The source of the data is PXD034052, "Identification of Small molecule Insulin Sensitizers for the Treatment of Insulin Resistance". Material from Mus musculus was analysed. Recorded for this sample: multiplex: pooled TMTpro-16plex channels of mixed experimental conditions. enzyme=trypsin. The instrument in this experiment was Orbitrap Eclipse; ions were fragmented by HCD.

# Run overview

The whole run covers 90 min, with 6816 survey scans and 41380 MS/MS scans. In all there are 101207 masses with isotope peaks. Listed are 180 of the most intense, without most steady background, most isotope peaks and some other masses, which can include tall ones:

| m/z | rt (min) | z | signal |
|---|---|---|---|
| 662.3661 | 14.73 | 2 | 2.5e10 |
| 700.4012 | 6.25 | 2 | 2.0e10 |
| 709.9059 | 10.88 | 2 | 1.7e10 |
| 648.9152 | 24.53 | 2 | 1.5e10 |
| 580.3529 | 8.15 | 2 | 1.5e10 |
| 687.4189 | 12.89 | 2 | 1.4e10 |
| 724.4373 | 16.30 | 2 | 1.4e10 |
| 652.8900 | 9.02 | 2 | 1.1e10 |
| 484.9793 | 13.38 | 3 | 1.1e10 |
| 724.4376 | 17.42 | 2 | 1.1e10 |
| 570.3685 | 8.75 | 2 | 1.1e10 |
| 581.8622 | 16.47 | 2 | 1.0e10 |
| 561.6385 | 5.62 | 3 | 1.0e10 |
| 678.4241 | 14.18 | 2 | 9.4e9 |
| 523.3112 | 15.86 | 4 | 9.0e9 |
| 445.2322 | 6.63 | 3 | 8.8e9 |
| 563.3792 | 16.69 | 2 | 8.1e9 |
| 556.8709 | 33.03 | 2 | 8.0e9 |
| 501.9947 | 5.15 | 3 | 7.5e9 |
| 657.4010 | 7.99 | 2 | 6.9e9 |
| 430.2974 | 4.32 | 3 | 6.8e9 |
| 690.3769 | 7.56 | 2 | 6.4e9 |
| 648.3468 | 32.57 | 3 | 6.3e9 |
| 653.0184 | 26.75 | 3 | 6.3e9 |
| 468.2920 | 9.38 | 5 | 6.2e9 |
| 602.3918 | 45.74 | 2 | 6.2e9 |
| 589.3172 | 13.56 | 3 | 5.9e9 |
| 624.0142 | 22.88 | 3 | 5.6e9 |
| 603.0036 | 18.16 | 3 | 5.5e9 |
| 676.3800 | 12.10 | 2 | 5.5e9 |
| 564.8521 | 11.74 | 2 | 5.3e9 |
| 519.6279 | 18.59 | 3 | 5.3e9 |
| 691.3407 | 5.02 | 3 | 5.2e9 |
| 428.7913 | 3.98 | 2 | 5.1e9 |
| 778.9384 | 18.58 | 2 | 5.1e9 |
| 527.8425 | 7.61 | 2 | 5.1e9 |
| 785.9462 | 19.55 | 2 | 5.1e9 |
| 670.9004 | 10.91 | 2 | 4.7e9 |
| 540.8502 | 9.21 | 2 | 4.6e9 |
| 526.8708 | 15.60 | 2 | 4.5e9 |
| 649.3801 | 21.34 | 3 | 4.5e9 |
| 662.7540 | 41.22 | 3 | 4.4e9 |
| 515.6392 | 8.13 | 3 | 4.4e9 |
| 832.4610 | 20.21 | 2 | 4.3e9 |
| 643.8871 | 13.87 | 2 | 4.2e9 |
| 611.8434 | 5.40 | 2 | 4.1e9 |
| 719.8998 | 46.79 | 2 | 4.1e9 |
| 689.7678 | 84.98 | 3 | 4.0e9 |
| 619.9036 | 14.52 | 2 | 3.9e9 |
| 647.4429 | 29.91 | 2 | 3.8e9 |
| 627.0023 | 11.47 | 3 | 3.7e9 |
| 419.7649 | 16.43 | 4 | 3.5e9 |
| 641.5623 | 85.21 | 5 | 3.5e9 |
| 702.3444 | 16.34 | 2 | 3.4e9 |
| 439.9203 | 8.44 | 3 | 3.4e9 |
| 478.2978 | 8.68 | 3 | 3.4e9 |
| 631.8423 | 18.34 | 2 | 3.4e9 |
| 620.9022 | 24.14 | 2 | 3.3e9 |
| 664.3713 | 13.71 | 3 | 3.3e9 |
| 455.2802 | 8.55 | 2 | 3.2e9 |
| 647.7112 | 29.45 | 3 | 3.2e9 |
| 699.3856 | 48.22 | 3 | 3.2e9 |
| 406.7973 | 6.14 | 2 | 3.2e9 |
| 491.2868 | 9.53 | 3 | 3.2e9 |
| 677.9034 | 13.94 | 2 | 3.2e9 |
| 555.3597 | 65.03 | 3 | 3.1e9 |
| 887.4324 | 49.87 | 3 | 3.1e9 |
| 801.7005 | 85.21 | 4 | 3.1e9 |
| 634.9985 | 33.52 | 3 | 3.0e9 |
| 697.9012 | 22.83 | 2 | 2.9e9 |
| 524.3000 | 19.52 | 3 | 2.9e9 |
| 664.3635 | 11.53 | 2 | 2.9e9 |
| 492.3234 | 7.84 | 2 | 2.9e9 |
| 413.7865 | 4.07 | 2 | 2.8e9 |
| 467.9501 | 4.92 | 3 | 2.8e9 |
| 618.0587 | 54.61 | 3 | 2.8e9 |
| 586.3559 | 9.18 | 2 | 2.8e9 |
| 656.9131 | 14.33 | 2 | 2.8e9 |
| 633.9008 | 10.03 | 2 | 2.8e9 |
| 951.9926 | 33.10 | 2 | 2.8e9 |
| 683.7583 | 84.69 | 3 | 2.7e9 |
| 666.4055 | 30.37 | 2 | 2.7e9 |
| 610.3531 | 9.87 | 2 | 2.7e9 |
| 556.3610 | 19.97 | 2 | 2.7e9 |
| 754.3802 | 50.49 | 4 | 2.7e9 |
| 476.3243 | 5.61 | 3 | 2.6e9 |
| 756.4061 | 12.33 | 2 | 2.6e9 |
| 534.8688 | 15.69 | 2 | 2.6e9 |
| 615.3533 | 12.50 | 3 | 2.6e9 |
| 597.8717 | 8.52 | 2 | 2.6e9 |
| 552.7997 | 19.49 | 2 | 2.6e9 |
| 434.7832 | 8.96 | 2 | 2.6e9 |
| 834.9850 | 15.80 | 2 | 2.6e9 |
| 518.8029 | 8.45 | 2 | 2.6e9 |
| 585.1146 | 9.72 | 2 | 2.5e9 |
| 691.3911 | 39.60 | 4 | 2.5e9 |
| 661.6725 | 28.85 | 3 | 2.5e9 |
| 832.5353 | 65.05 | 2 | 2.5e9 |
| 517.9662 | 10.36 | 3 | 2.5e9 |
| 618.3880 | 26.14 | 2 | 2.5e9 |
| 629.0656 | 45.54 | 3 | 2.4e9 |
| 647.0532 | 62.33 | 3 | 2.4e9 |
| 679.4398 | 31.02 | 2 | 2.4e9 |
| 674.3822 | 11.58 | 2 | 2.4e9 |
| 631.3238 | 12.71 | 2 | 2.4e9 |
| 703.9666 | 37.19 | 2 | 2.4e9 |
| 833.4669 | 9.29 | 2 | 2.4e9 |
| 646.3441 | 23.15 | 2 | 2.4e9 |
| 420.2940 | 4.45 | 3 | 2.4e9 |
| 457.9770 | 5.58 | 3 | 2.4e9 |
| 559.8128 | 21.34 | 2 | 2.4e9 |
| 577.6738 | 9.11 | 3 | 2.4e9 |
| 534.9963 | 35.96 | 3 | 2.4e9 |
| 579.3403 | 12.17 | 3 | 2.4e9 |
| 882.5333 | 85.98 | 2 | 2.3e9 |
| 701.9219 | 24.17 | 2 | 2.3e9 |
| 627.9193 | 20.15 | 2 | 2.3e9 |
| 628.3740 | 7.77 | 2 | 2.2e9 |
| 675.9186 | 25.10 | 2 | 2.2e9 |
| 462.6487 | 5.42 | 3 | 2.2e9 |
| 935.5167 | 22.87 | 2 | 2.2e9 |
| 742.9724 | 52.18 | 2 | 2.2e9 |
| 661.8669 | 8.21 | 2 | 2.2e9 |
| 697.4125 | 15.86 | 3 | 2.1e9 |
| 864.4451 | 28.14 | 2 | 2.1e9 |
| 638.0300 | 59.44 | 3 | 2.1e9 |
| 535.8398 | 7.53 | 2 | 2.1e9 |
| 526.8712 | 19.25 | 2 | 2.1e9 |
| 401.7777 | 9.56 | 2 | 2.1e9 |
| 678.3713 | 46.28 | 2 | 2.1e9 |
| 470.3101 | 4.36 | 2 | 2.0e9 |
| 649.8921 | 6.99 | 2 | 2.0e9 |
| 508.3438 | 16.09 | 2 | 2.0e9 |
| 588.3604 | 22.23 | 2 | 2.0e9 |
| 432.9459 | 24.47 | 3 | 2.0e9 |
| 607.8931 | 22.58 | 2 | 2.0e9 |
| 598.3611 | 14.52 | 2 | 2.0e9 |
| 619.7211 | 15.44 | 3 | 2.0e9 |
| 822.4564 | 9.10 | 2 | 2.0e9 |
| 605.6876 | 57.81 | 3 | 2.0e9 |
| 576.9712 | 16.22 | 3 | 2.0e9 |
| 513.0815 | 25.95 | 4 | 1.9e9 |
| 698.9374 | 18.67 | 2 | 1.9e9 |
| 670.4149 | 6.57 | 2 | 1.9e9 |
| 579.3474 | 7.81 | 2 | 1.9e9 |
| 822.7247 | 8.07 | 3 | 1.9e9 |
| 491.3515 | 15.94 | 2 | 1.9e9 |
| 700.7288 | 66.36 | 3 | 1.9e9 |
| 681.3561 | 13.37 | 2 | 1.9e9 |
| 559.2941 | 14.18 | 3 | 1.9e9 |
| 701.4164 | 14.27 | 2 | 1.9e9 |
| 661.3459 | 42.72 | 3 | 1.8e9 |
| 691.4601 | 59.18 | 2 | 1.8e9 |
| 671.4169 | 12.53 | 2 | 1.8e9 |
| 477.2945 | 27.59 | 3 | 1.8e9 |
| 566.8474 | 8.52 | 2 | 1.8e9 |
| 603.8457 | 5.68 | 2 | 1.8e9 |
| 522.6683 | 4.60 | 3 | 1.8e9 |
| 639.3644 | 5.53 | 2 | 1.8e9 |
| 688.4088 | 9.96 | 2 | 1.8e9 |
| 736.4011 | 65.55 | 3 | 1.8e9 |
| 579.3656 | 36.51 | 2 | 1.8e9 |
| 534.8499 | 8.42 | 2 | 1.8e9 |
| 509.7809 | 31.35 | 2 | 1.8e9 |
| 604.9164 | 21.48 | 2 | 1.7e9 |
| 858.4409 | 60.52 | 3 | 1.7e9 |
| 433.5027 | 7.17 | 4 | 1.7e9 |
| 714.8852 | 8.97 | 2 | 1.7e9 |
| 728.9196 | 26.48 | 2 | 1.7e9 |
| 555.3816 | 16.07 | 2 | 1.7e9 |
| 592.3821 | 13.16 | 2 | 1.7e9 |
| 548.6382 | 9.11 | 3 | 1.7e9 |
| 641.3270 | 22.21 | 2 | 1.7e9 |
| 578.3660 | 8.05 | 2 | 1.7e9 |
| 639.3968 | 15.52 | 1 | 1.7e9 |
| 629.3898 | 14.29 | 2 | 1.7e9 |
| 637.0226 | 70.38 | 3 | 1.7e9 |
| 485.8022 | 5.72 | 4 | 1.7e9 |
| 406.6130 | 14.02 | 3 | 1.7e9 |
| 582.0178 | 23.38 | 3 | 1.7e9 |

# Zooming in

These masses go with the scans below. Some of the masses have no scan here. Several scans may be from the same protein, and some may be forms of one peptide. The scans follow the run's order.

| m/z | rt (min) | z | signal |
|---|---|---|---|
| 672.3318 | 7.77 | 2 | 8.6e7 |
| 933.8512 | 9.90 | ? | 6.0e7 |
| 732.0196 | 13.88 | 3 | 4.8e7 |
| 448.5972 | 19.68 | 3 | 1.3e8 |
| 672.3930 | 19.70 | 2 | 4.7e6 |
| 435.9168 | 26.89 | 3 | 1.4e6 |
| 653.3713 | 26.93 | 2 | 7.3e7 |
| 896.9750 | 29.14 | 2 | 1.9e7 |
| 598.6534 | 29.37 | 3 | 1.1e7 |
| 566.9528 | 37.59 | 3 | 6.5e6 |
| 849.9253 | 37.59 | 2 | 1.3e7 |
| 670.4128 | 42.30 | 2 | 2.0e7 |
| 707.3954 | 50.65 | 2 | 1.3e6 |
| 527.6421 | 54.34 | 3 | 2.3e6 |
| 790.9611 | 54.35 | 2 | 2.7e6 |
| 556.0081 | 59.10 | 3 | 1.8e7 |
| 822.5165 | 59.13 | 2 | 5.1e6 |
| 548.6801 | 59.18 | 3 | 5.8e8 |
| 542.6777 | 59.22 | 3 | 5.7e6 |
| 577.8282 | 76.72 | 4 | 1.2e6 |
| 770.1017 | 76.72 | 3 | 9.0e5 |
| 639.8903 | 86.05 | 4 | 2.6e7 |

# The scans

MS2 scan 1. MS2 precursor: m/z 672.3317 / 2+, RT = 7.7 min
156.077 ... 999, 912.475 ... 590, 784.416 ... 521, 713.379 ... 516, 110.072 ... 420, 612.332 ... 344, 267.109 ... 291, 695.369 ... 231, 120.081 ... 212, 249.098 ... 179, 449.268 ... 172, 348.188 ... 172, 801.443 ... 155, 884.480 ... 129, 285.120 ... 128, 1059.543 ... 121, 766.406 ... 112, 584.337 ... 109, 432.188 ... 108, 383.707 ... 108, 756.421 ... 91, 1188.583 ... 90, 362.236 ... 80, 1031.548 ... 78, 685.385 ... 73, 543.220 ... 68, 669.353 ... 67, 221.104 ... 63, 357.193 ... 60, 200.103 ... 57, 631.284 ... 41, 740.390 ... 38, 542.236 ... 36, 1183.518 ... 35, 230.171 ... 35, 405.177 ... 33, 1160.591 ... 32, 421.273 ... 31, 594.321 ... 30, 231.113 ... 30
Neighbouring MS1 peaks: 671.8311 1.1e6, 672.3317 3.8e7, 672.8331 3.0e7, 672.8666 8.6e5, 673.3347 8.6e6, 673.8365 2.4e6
Explained peaks: imm. H at 110.07, imm. F at 120.08, y1 at 156.08, AQ internal at 200.10, y2-H2O at 267.11, y2 at 285.12, b1 at 362.24, QFE internal at 405.18, a2 at 421.27, y3 at 432.19, b2 at 449.27, y4-H2O at 542.24, y4-NH3 at 543.22, a3 at 584.34, b3-H2O at 594.32, b3 at 612.33, y5 at 631.28, a4 at 685.39, b4-H2O at 695.37, b4 at 713.38, a5 at 756.42, b5-H2O at 766.41, b5 at 784.42, a6 at 884.48, b6 at 912.48, a7 at 1031.55, b7 at 1059.54, a8 at 1160.59, b8 at 1188.58
What it could be:
1) [TMTpro]-GSYTAQFEH [very strong, 99%]
Source protein: Methionine aminopeptidase 2 (Metap2, O08663)

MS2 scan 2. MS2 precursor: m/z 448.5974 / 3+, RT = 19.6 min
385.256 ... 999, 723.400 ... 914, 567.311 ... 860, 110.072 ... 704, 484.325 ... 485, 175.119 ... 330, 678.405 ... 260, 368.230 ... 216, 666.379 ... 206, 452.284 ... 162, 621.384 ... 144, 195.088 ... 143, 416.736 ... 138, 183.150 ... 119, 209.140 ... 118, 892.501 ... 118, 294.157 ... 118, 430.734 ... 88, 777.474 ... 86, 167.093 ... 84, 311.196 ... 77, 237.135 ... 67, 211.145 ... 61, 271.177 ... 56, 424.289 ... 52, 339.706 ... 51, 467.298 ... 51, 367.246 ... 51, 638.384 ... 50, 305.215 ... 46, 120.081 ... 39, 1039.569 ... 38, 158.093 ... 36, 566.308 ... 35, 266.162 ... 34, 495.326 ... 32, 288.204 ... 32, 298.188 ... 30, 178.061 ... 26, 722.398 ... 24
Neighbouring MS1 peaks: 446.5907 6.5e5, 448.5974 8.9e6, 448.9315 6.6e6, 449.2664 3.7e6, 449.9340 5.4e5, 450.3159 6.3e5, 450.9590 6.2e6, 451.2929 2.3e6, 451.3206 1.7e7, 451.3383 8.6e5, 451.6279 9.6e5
Explained peaks: imm. H at 110.07, imm. F at 120.08, y1-NH3 at 158.09, GH-CO internal at 167.09, y1 at 175.12, PI-CO internal at 183.15, GH internal at 195.09, HV-CO internal at 209.14, PI internal at 211.15, HV internal at 237.14, y2-NH3 at 271.18, y2 at 288.20, VGH internal at 294.16, cleaved tag at 305.22, y5++ at 311.20, y6++ at 339.71, y3-H2O at 367.25, y3-NH3 at 368.23, y3 at 385.26, a1 at 424.29, b5++ at 430.73, b1 at 452.28, y4-NH3 at 467.30, y4 at 484.33, b2 at 567.31, y5 at 621.38, a3 at 638.38, b3 at 666.38, y6 at 678.41, b4 at 723.40, y7 at 777.47, y8 at 892.50
What it could be:
1) [TMTpro]-FDVGHVPIR [very strong, 99%]
Source protein: Methionine aminopeptidase 2 (Metap2, O08663)

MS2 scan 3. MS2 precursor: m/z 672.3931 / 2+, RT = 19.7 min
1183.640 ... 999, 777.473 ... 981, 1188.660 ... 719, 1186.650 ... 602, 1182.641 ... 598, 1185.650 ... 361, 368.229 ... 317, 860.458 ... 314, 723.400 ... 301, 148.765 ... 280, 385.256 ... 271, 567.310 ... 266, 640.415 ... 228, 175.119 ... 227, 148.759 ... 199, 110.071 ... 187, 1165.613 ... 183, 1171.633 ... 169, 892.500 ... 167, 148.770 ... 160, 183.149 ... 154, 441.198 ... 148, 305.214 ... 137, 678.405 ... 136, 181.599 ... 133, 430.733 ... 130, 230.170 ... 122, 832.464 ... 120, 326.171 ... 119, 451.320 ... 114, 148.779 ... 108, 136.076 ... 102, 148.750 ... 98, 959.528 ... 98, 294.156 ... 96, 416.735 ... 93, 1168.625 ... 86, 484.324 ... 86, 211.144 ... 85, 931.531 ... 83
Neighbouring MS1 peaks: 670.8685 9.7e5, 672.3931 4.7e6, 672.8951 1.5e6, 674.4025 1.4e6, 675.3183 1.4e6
The same neutral mass as scan 2, at another charge and at about the same time. The peaks in common include scan 2's b4, b5++, y1, y3, y4, y6, y7 and y8.
Explained peaks: imm. H at 110.07, y1 at 175.12, VGH internal at 294.16, cleaved tag at 305.21, y3-NH3 at 368.23, y3 at 385.26, b5++ at 430.73, y4 at 484.32, b2 at 567.31, y6 at 678.41, b4 at 723.40, y7 at 777.47, a5 at 832.46, b5 at 860.46, y8 at 892.50, a6 at 931.53, b6 at 959.53
What it could be:
1) [TMTpro]-FDVGHVPIR [very strong, 99%]
Source protein: Methionine aminopeptidase 2 (Metap2, O08663)

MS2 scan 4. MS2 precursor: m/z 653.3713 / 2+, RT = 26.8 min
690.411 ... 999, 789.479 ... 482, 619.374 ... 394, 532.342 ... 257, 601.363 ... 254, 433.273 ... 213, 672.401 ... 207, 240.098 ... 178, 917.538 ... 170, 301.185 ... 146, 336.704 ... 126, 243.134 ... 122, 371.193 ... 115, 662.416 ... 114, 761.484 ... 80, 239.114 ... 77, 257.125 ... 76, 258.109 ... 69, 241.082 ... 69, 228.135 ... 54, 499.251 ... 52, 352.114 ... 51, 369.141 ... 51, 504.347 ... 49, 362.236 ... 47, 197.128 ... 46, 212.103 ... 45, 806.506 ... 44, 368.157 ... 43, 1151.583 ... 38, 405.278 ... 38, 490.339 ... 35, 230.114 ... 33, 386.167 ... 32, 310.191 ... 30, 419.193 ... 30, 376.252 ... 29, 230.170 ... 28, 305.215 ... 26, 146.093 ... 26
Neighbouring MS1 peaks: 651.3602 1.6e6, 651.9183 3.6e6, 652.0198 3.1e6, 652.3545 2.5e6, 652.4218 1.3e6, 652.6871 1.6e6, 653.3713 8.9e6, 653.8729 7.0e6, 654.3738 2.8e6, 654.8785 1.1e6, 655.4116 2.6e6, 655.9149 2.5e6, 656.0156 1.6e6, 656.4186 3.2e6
Explained peaks: VQ internal at 228.14, QE-CO internal at 230.11, QE-H2O internal at 240.10, y2-H2O at 243.13, QQ internal at 257.13, QE internal at 258.11, cleaved tag at 305.22, b1 at 362.24, QQE-H2O internal at 368.16, y3-H2O at 371.19, QQE internal at 386.17, a2 at 405.28, b2 at 433.27, y4-H2O at 499.25, a3 at 504.35, b3 at 532.34, b4-H2O at 601.36, b4 at 619.37, a5 at 662.42, b5-H2O at 672.40, b5 at 690.41, a6 at 761.48, b6 at 789.48, b7 at 917.54
What it could be:
1) [TMTpro]-GAVSAVQQEL [very strong, 99%]
Source protein: Methionine aminopeptidase 2 (Metap2, O08663)

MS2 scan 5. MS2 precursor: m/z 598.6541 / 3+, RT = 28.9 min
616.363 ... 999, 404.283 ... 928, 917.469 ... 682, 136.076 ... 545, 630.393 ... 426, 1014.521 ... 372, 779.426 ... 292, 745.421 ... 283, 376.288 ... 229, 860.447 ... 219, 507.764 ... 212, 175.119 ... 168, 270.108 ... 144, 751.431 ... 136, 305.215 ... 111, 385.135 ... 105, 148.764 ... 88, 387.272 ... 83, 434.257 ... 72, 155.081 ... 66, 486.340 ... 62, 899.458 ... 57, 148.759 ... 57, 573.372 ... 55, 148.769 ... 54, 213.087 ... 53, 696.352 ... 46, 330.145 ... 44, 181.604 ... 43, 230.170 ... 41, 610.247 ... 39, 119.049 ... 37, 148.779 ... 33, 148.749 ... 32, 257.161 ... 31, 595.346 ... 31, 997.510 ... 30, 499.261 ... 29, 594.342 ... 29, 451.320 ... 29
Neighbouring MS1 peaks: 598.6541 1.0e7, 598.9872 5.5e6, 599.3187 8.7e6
Explained peaks: imm. Y at 136.08, PG internal at 155.08, y1 at 175.12, PD internal at 213.09, y2-NH3 at 257.16, PGD internal at 270.11, cleaved tag at 305.22, a1 at 376.29, PGDD internal at 385.14, y3 at 387.27, b1 at 404.28, y4 at 486.34, y10++ at 507.76, y5 at 573.37, b3 at 616.36, y6 at 630.39, y7 at 745.42, a4 at 751.43, b4 at 779.43, y8 at 860.45, y9-H2O at 899.46, y9 at 917.47, y10 at 1014.52
What it could be:
1) [TMTpro]-VPDYPGDDGSVLVR picked at isotope +1 [very strong, 99%]
Source protein: Prostaglandin G/H synthase 1 (Ptgs1, P22437)

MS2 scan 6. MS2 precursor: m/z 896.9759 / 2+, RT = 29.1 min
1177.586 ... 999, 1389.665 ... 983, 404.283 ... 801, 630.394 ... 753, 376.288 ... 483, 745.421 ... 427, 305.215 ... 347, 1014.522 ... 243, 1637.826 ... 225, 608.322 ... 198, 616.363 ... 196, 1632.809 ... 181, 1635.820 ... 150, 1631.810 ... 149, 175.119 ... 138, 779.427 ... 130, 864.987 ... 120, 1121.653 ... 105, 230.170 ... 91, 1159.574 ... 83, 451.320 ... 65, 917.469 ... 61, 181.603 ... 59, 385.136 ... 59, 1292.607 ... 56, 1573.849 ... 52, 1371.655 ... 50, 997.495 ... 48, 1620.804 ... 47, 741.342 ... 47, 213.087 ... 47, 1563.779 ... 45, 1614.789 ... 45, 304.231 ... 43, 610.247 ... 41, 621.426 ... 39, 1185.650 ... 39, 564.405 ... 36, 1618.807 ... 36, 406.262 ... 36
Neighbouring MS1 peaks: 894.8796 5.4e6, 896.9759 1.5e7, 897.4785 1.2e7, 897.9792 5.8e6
Explained peaks: y1 at 175.12, PD internal at 213.09, cleaved tag at 305.22, a1 at 376.29, PGDD internal at 385.14, b1 at 404.28, b3 at 616.36, y6 at 630.39, y7 at 745.42, b4 at 779.43, y9 at 917.47, y10-NH3 at 997.50, y10 at 1014.52, y11-H2O at 1159.57, y11 at 1177.59, y12 at 1292.61, y13-H2O at 1371.66, y13 at 1389.67
What it could be:
1) [TMTpro]-VPDYPGDDGSVLVR [very strong, 99%]
Source protein: Prostaglandin G/H synthase 1 (Ptgs1, P22437)

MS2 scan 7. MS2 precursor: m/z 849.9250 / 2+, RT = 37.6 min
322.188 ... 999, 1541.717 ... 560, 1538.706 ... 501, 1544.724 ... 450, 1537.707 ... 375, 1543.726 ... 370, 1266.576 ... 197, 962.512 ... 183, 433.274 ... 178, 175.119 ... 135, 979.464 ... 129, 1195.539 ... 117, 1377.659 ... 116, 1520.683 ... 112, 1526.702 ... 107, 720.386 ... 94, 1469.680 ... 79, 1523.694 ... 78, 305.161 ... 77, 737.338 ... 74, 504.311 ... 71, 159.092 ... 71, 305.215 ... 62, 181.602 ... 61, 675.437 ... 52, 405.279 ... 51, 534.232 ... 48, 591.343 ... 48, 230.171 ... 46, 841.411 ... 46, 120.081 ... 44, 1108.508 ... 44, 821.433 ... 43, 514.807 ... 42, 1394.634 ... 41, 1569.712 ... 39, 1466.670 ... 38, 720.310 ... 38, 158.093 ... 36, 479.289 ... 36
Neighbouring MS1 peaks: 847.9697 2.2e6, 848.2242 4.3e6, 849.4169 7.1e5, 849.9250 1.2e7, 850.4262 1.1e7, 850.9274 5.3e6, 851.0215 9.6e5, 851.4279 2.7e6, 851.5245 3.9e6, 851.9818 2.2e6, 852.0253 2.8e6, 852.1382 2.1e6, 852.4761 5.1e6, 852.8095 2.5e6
Explained peaks: imm. F at 120.08, y1-NH3 at 158.09, imm. W at 159.09, y1 at 175.12, y2-NH3 at 305.16, cleaved tag at 305.22, y2 at 322.19, a1 at 405.28, b1 at 433.27, b2 at 504.31, y4-NH3 at 534.23, b3 at 591.34, y5-NH3 at 720.31, b4 at 720.39, y5 at 737.34, p-NH3++ at 841.41, b6 at 962.51, y7 at 979.46, y8 at 1108.51, y9 at 1195.54, y10 at 1266.58, b9 at 1377.66
What it could be:
1) [TMTpro]-QASEEIWNDFR [very strong, 99%]
Source protein: Methionine aminopeptidase 2 (Metap2, O08663)

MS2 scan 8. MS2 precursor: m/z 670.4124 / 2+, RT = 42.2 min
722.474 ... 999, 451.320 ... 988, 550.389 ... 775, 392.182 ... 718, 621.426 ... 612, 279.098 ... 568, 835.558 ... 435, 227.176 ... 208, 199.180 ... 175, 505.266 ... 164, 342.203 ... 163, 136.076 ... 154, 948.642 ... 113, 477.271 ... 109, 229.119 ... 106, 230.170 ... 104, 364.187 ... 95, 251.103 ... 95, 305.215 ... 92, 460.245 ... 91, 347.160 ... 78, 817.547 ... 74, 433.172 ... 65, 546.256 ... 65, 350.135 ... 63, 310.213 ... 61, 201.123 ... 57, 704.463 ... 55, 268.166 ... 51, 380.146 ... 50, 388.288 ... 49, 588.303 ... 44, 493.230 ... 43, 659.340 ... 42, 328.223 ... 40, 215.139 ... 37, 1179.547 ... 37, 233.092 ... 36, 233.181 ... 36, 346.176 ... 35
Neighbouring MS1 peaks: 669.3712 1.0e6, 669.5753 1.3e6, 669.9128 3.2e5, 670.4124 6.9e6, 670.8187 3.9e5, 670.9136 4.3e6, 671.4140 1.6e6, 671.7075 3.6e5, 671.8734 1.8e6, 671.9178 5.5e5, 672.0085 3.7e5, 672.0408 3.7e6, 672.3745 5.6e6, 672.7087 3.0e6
Explained peaks: imm. Y at 136.08, IL-CO internal at 199.18, DI-CO internal at 201.12, LT internal at 215.14, IL internal at 227.18, DI internal at 229.12, a2 at 251.10, b2 at 279.10, cleaved tag at 305.22, LLT-H2O internal at 310.21, LLT internal at 328.22, DIL internal at 342.20, a3 at 364.19, b3 at 392.18, y1 at 451.32, a4 at 477.27, b4 at 505.27, y2 at 550.39, y3 at 621.43, y4-H2O at 704.46, y4 at 722.47, y5-H2O at 817.55, y5 at 835.56, y6 at 948.64
What it could be:
1) YDILLTAVK[TMTpro] [very strong, 99%]
Source protein: Methionine aminopeptidase 2 (Metap2, O08663)

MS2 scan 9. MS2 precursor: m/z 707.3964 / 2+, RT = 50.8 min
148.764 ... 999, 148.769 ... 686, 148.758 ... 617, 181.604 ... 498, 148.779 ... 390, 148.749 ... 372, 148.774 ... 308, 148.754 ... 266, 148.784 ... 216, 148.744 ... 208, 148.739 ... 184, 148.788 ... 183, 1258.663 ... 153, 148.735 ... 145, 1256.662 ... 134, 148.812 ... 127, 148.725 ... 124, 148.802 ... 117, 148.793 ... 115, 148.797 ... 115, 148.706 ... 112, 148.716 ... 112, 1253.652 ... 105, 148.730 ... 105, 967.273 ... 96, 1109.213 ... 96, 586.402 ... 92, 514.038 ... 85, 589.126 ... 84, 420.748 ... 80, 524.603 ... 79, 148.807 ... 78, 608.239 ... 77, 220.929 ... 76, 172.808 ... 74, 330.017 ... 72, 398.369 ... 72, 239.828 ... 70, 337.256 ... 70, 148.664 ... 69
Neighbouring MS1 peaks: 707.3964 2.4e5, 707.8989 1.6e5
Explained peaks: no ion series assigned
What it could be: none found

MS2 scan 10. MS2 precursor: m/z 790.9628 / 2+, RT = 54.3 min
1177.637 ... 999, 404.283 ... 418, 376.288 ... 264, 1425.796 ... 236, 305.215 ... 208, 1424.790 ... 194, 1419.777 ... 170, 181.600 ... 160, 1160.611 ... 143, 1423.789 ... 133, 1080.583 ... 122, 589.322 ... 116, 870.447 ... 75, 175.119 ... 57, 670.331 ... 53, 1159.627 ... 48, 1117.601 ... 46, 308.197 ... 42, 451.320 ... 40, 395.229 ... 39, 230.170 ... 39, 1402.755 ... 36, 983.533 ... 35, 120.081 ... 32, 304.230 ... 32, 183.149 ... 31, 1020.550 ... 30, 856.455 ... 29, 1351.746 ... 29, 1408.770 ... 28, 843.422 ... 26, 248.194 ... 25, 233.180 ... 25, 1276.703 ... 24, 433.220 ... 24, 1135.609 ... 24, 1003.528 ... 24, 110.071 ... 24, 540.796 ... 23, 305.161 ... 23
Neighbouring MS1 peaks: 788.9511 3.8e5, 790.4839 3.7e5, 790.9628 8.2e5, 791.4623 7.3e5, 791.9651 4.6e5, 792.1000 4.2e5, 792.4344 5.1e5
Explained peaks: imm. F at 120.08, y1 at 175.12, y2-NH3 at 305.16, cleaved tag at 305.22, PPL internal at 308.20, a1 at 376.29, PPLS internal at 395.23, b1 at 404.28, y4-NH3 at 433.22, y10++ at 540.80, y11++ at 589.32, y6 at 670.33, y8 at 870.45, y9 at 983.53, y10 at 1080.58, y11-H2O at 1159.63, y11-NH3 at 1160.61, y11 at 1177.64
What it could be:
1) [TMTpro]-VPPLSLGYGAFR [very strong, 99%]
Source protein: Killer cell lectin-like receptor subfamily G member 2 (Klrg2, Q3UM83)

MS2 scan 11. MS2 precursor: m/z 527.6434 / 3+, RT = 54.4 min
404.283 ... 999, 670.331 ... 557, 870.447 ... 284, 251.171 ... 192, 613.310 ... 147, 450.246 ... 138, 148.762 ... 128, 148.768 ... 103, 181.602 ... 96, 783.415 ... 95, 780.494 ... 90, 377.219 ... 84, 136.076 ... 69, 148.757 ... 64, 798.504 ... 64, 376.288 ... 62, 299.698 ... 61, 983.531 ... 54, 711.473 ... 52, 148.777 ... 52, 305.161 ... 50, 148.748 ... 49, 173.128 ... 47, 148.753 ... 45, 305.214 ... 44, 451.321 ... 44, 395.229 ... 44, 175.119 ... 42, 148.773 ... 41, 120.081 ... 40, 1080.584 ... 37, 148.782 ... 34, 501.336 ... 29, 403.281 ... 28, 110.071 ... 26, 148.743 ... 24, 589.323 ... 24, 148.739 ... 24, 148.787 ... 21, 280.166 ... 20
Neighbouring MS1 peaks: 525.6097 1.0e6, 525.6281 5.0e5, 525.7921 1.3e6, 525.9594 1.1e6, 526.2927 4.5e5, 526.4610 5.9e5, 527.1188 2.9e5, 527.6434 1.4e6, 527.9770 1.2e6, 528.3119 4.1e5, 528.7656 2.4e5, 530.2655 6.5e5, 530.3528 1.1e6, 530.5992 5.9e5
The same neutral mass as scan 10, in a different charge state and at about the same time. Recurring here: that scan's b1, y1, y6, y8, y9, y10 and y11++.
Explained peaks: imm. F at 120.08, imm. Y at 136.08, y1 at 175.12, y2-NH3 at 305.16, cleaved tag at 305.21, a1 at 376.29, PPLS internal at 395.23, b1 at 404.28, y4 at 450.25, b2 at 501.34, y11++ at 589.32, y5 at 613.31, y6 at 670.33, b4 at 711.47, b5-H2O at 780.49, y7 at 783.42, b5 at 798.50, y8 at 870.45, y9 at 983.53, y10 at 1080.58
What it could be:
1) [TMTpro]-VPPLSLGYGAFR [very strong, 99%]
Source protein: Killer cell lectin-like receptor subfamily G member 2 (Klrg2, Q3UM83)

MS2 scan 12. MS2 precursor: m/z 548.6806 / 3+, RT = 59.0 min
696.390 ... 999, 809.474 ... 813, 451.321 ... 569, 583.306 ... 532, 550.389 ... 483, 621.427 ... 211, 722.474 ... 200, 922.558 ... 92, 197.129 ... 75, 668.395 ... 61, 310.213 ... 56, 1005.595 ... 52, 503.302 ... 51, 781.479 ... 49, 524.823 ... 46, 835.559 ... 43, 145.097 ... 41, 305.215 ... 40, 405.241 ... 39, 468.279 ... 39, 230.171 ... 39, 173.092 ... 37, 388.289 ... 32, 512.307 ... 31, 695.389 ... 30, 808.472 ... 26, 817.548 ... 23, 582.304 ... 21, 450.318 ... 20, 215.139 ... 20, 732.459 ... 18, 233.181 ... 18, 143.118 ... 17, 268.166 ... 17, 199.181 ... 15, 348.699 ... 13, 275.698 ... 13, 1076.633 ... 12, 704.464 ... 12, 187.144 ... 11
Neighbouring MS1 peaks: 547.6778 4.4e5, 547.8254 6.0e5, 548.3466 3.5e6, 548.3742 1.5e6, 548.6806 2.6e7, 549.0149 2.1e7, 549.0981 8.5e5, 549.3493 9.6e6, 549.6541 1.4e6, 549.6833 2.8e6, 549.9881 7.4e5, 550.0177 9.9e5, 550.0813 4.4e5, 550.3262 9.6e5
Against scan 8, this peptide measures about 304.21 Da heavier. The peaks in common include that scan's y1, y2, y3, y4 and y5. Shifted by that mass: scan 8's b2 to 583.31, b3 to 696.39, b4 to 809.47.
Explained peaks: TA-CO internal at 145.10, TA internal at 173.09, LT-CO internal at 187.14, LT-H2O internal at 197.13, LT internal at 215.14, y2++ at 275.70, cleaved tag at 305.22, y1 at 451.32, b1 at 468.28, y2 at 550.39, b2 at 583.31, y3 at 621.43, a3 at 668.40, b3 at 696.39, y4-H2O at 704.46, y4 at 722.47, a4 at 781.48, b4 at 809.47, y5-H2O at 817.55, y5 at 835.56, b5 at 922.56, b6-H2O at 1005.60, b7-H2O at 1076.63
What it could be:
1) [TMTpro]-YDILLTAVK[TMTpro] [very strong, 99%]
Source protein: Methionine aminopeptidase 2 (Metap2, O08663)

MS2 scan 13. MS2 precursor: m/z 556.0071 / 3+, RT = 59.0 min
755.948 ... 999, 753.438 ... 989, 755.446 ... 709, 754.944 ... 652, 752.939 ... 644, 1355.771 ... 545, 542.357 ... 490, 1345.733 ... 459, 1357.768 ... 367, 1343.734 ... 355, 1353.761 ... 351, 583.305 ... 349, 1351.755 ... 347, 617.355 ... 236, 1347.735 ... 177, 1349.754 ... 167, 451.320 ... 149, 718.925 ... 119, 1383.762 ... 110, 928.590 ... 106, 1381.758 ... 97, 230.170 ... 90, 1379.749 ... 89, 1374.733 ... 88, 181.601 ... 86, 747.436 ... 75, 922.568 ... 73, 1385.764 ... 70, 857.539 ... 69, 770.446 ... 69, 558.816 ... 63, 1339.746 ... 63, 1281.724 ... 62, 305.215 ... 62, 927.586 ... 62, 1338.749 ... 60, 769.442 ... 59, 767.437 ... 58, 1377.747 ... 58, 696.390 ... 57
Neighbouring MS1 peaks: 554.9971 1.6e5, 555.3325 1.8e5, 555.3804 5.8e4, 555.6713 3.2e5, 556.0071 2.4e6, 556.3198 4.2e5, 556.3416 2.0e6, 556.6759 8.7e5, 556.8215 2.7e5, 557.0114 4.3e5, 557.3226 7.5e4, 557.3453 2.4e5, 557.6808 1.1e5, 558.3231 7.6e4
Explained peaks: no ion series assigned
What it could be: no peptide assigned

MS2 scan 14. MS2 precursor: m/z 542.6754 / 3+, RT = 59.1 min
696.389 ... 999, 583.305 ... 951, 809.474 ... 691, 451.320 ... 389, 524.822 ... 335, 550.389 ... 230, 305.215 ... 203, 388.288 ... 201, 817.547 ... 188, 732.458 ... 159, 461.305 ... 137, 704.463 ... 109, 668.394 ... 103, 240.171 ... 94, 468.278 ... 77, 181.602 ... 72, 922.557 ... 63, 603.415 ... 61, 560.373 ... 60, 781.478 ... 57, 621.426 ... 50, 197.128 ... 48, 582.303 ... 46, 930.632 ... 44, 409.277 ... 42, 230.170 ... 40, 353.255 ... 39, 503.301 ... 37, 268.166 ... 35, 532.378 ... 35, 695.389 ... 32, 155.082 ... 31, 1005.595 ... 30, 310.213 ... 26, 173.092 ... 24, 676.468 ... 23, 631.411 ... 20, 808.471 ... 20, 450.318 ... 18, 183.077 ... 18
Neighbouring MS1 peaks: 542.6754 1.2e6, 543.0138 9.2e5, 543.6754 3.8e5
Against scan 12, the neutral mass is about 18.02 Da lighter. The peaks in common include scan 12's b1, b2, b3, b4, b5, y1, y2 and y3. Shifted by that mass: that scan's y4 to 704.46, y5 to 817.55.
Explained peaks: T[Dehydrated]A internal at 155.08, LT[Dehydrated] internal at 197.13, LT[Dehydrated]A internal at 268.17, cleaved tag at 305.22, LLT[Dehydrated] internal at 310.21, y5++ at 409.28, y1 at 451.32, b1 at 468.28, y2-H2O at 532.38, y2 at 550.39, b2 at 583.31, y3-H2O at 603.42, y3 at 621.43, a3 at 668.39, b3 at 696.39, y4 at 704.46, a4 at 781.48, b4 at 809.47, y5 at 817.55, b5 at 922.56, y6 at 930.63, b6 at 1005.60
What it could be:
1) [TMTpro]-YDILLT[Dehydrated]AVK[TMTpro] [strong, 90%]
Source protein: Methionine aminopeptidase 2 (Metap2, O08663)

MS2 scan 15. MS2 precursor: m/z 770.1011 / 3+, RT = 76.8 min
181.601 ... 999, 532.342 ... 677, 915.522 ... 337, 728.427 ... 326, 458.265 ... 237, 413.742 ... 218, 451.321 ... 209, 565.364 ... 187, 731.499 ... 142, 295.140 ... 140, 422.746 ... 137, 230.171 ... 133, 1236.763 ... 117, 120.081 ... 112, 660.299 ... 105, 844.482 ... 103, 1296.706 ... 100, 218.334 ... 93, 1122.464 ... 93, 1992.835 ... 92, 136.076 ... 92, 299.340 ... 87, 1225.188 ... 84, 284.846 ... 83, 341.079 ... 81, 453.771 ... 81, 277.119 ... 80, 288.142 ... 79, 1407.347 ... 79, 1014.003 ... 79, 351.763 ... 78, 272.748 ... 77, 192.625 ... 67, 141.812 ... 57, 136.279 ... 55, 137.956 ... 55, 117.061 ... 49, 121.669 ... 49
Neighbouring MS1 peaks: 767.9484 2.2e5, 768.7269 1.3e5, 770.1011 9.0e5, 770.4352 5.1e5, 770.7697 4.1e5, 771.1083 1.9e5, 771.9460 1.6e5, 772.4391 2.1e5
Explained peaks: imm. F at 120.08, imm. Y at 136.08, y1 at 451.32, b3 at 532.34, y2 at 565.36, PSQAFE internal at 660.30, y3 at 728.43, b6 at 844.48, b7 at 915.52
What it could be:
1) [TMTpro]-GGLPSQAFEYILYNK[TMTpro] [strong, 90%]
Source protein: Pro-cathepsin H (Ctsh, P49935)

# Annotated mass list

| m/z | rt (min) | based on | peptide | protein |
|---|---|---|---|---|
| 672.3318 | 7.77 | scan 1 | [TMTpro]-GSYTAQFEH | Metap2 |
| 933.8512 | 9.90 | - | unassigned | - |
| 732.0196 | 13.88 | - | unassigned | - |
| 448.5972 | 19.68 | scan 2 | [TMTpro]-FDVGHVPIR | Metap2 |
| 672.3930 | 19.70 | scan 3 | [TMTpro]-FDVGHVPIR | Metap2 |
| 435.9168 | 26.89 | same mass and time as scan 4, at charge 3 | [TMTpro]-GAVSAVQQEL | Metap2 |
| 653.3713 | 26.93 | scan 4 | [TMTpro]-GAVSAVQQEL | Metap2 |
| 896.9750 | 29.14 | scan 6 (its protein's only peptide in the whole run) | [TMTpro]-VPDYPGDDGSVLVR | Ptgs1 (rests on one peptide) |
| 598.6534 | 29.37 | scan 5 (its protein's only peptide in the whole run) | [TMTpro]-VPDYPGDDGSVLVR picked at isotope +1 | Ptgs1 (rests on one peptide) |
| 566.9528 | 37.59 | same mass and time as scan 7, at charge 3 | [TMTpro]-QASEEIWNDFR | Metap2 |
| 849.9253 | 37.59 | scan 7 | [TMTpro]-QASEEIWNDFR | Metap2 |
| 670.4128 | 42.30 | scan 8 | YDILLTAVK[TMTpro] | Metap2 |
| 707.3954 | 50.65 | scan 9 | unassigned | - |
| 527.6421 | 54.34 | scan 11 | [TMTpro]-VPPLSLGYGAFR | Klrg2 |
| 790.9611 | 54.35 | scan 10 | [TMTpro]-VPPLSLGYGAFR | Klrg2 |
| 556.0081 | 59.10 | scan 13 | unassigned | - |
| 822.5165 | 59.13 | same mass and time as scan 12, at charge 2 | [TMTpro]-YDILLTAVK[TMTpro] | Metap2 |
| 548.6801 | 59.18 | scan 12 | [TMTpro]-YDILLTAVK[TMTpro] | Metap2 |
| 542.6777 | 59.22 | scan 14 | [TMTpro]-YDILLT[Dehydrated]AVK[TMTpro] | Metap2 |
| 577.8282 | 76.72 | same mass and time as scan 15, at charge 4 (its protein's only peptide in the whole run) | [TMTpro]-GGLPSQAFEYILYNK[TMTpro] | Ctsh (rests on one peptide) |
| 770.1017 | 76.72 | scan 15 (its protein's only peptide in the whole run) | [TMTpro]-GGLPSQAFEYILYNK[TMTpro] | Ctsh (rests on one peptide) |
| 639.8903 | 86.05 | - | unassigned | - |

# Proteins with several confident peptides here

- Scans 1, 2, 3, 4, 7, 8, 12 and 14: 5 peptides of Methionine aminopeptidase 2 (Metap2, O08663). These scans cover residues 47-56, 160-170, 273-281, 387-395 and 452-460 of its 478 residues.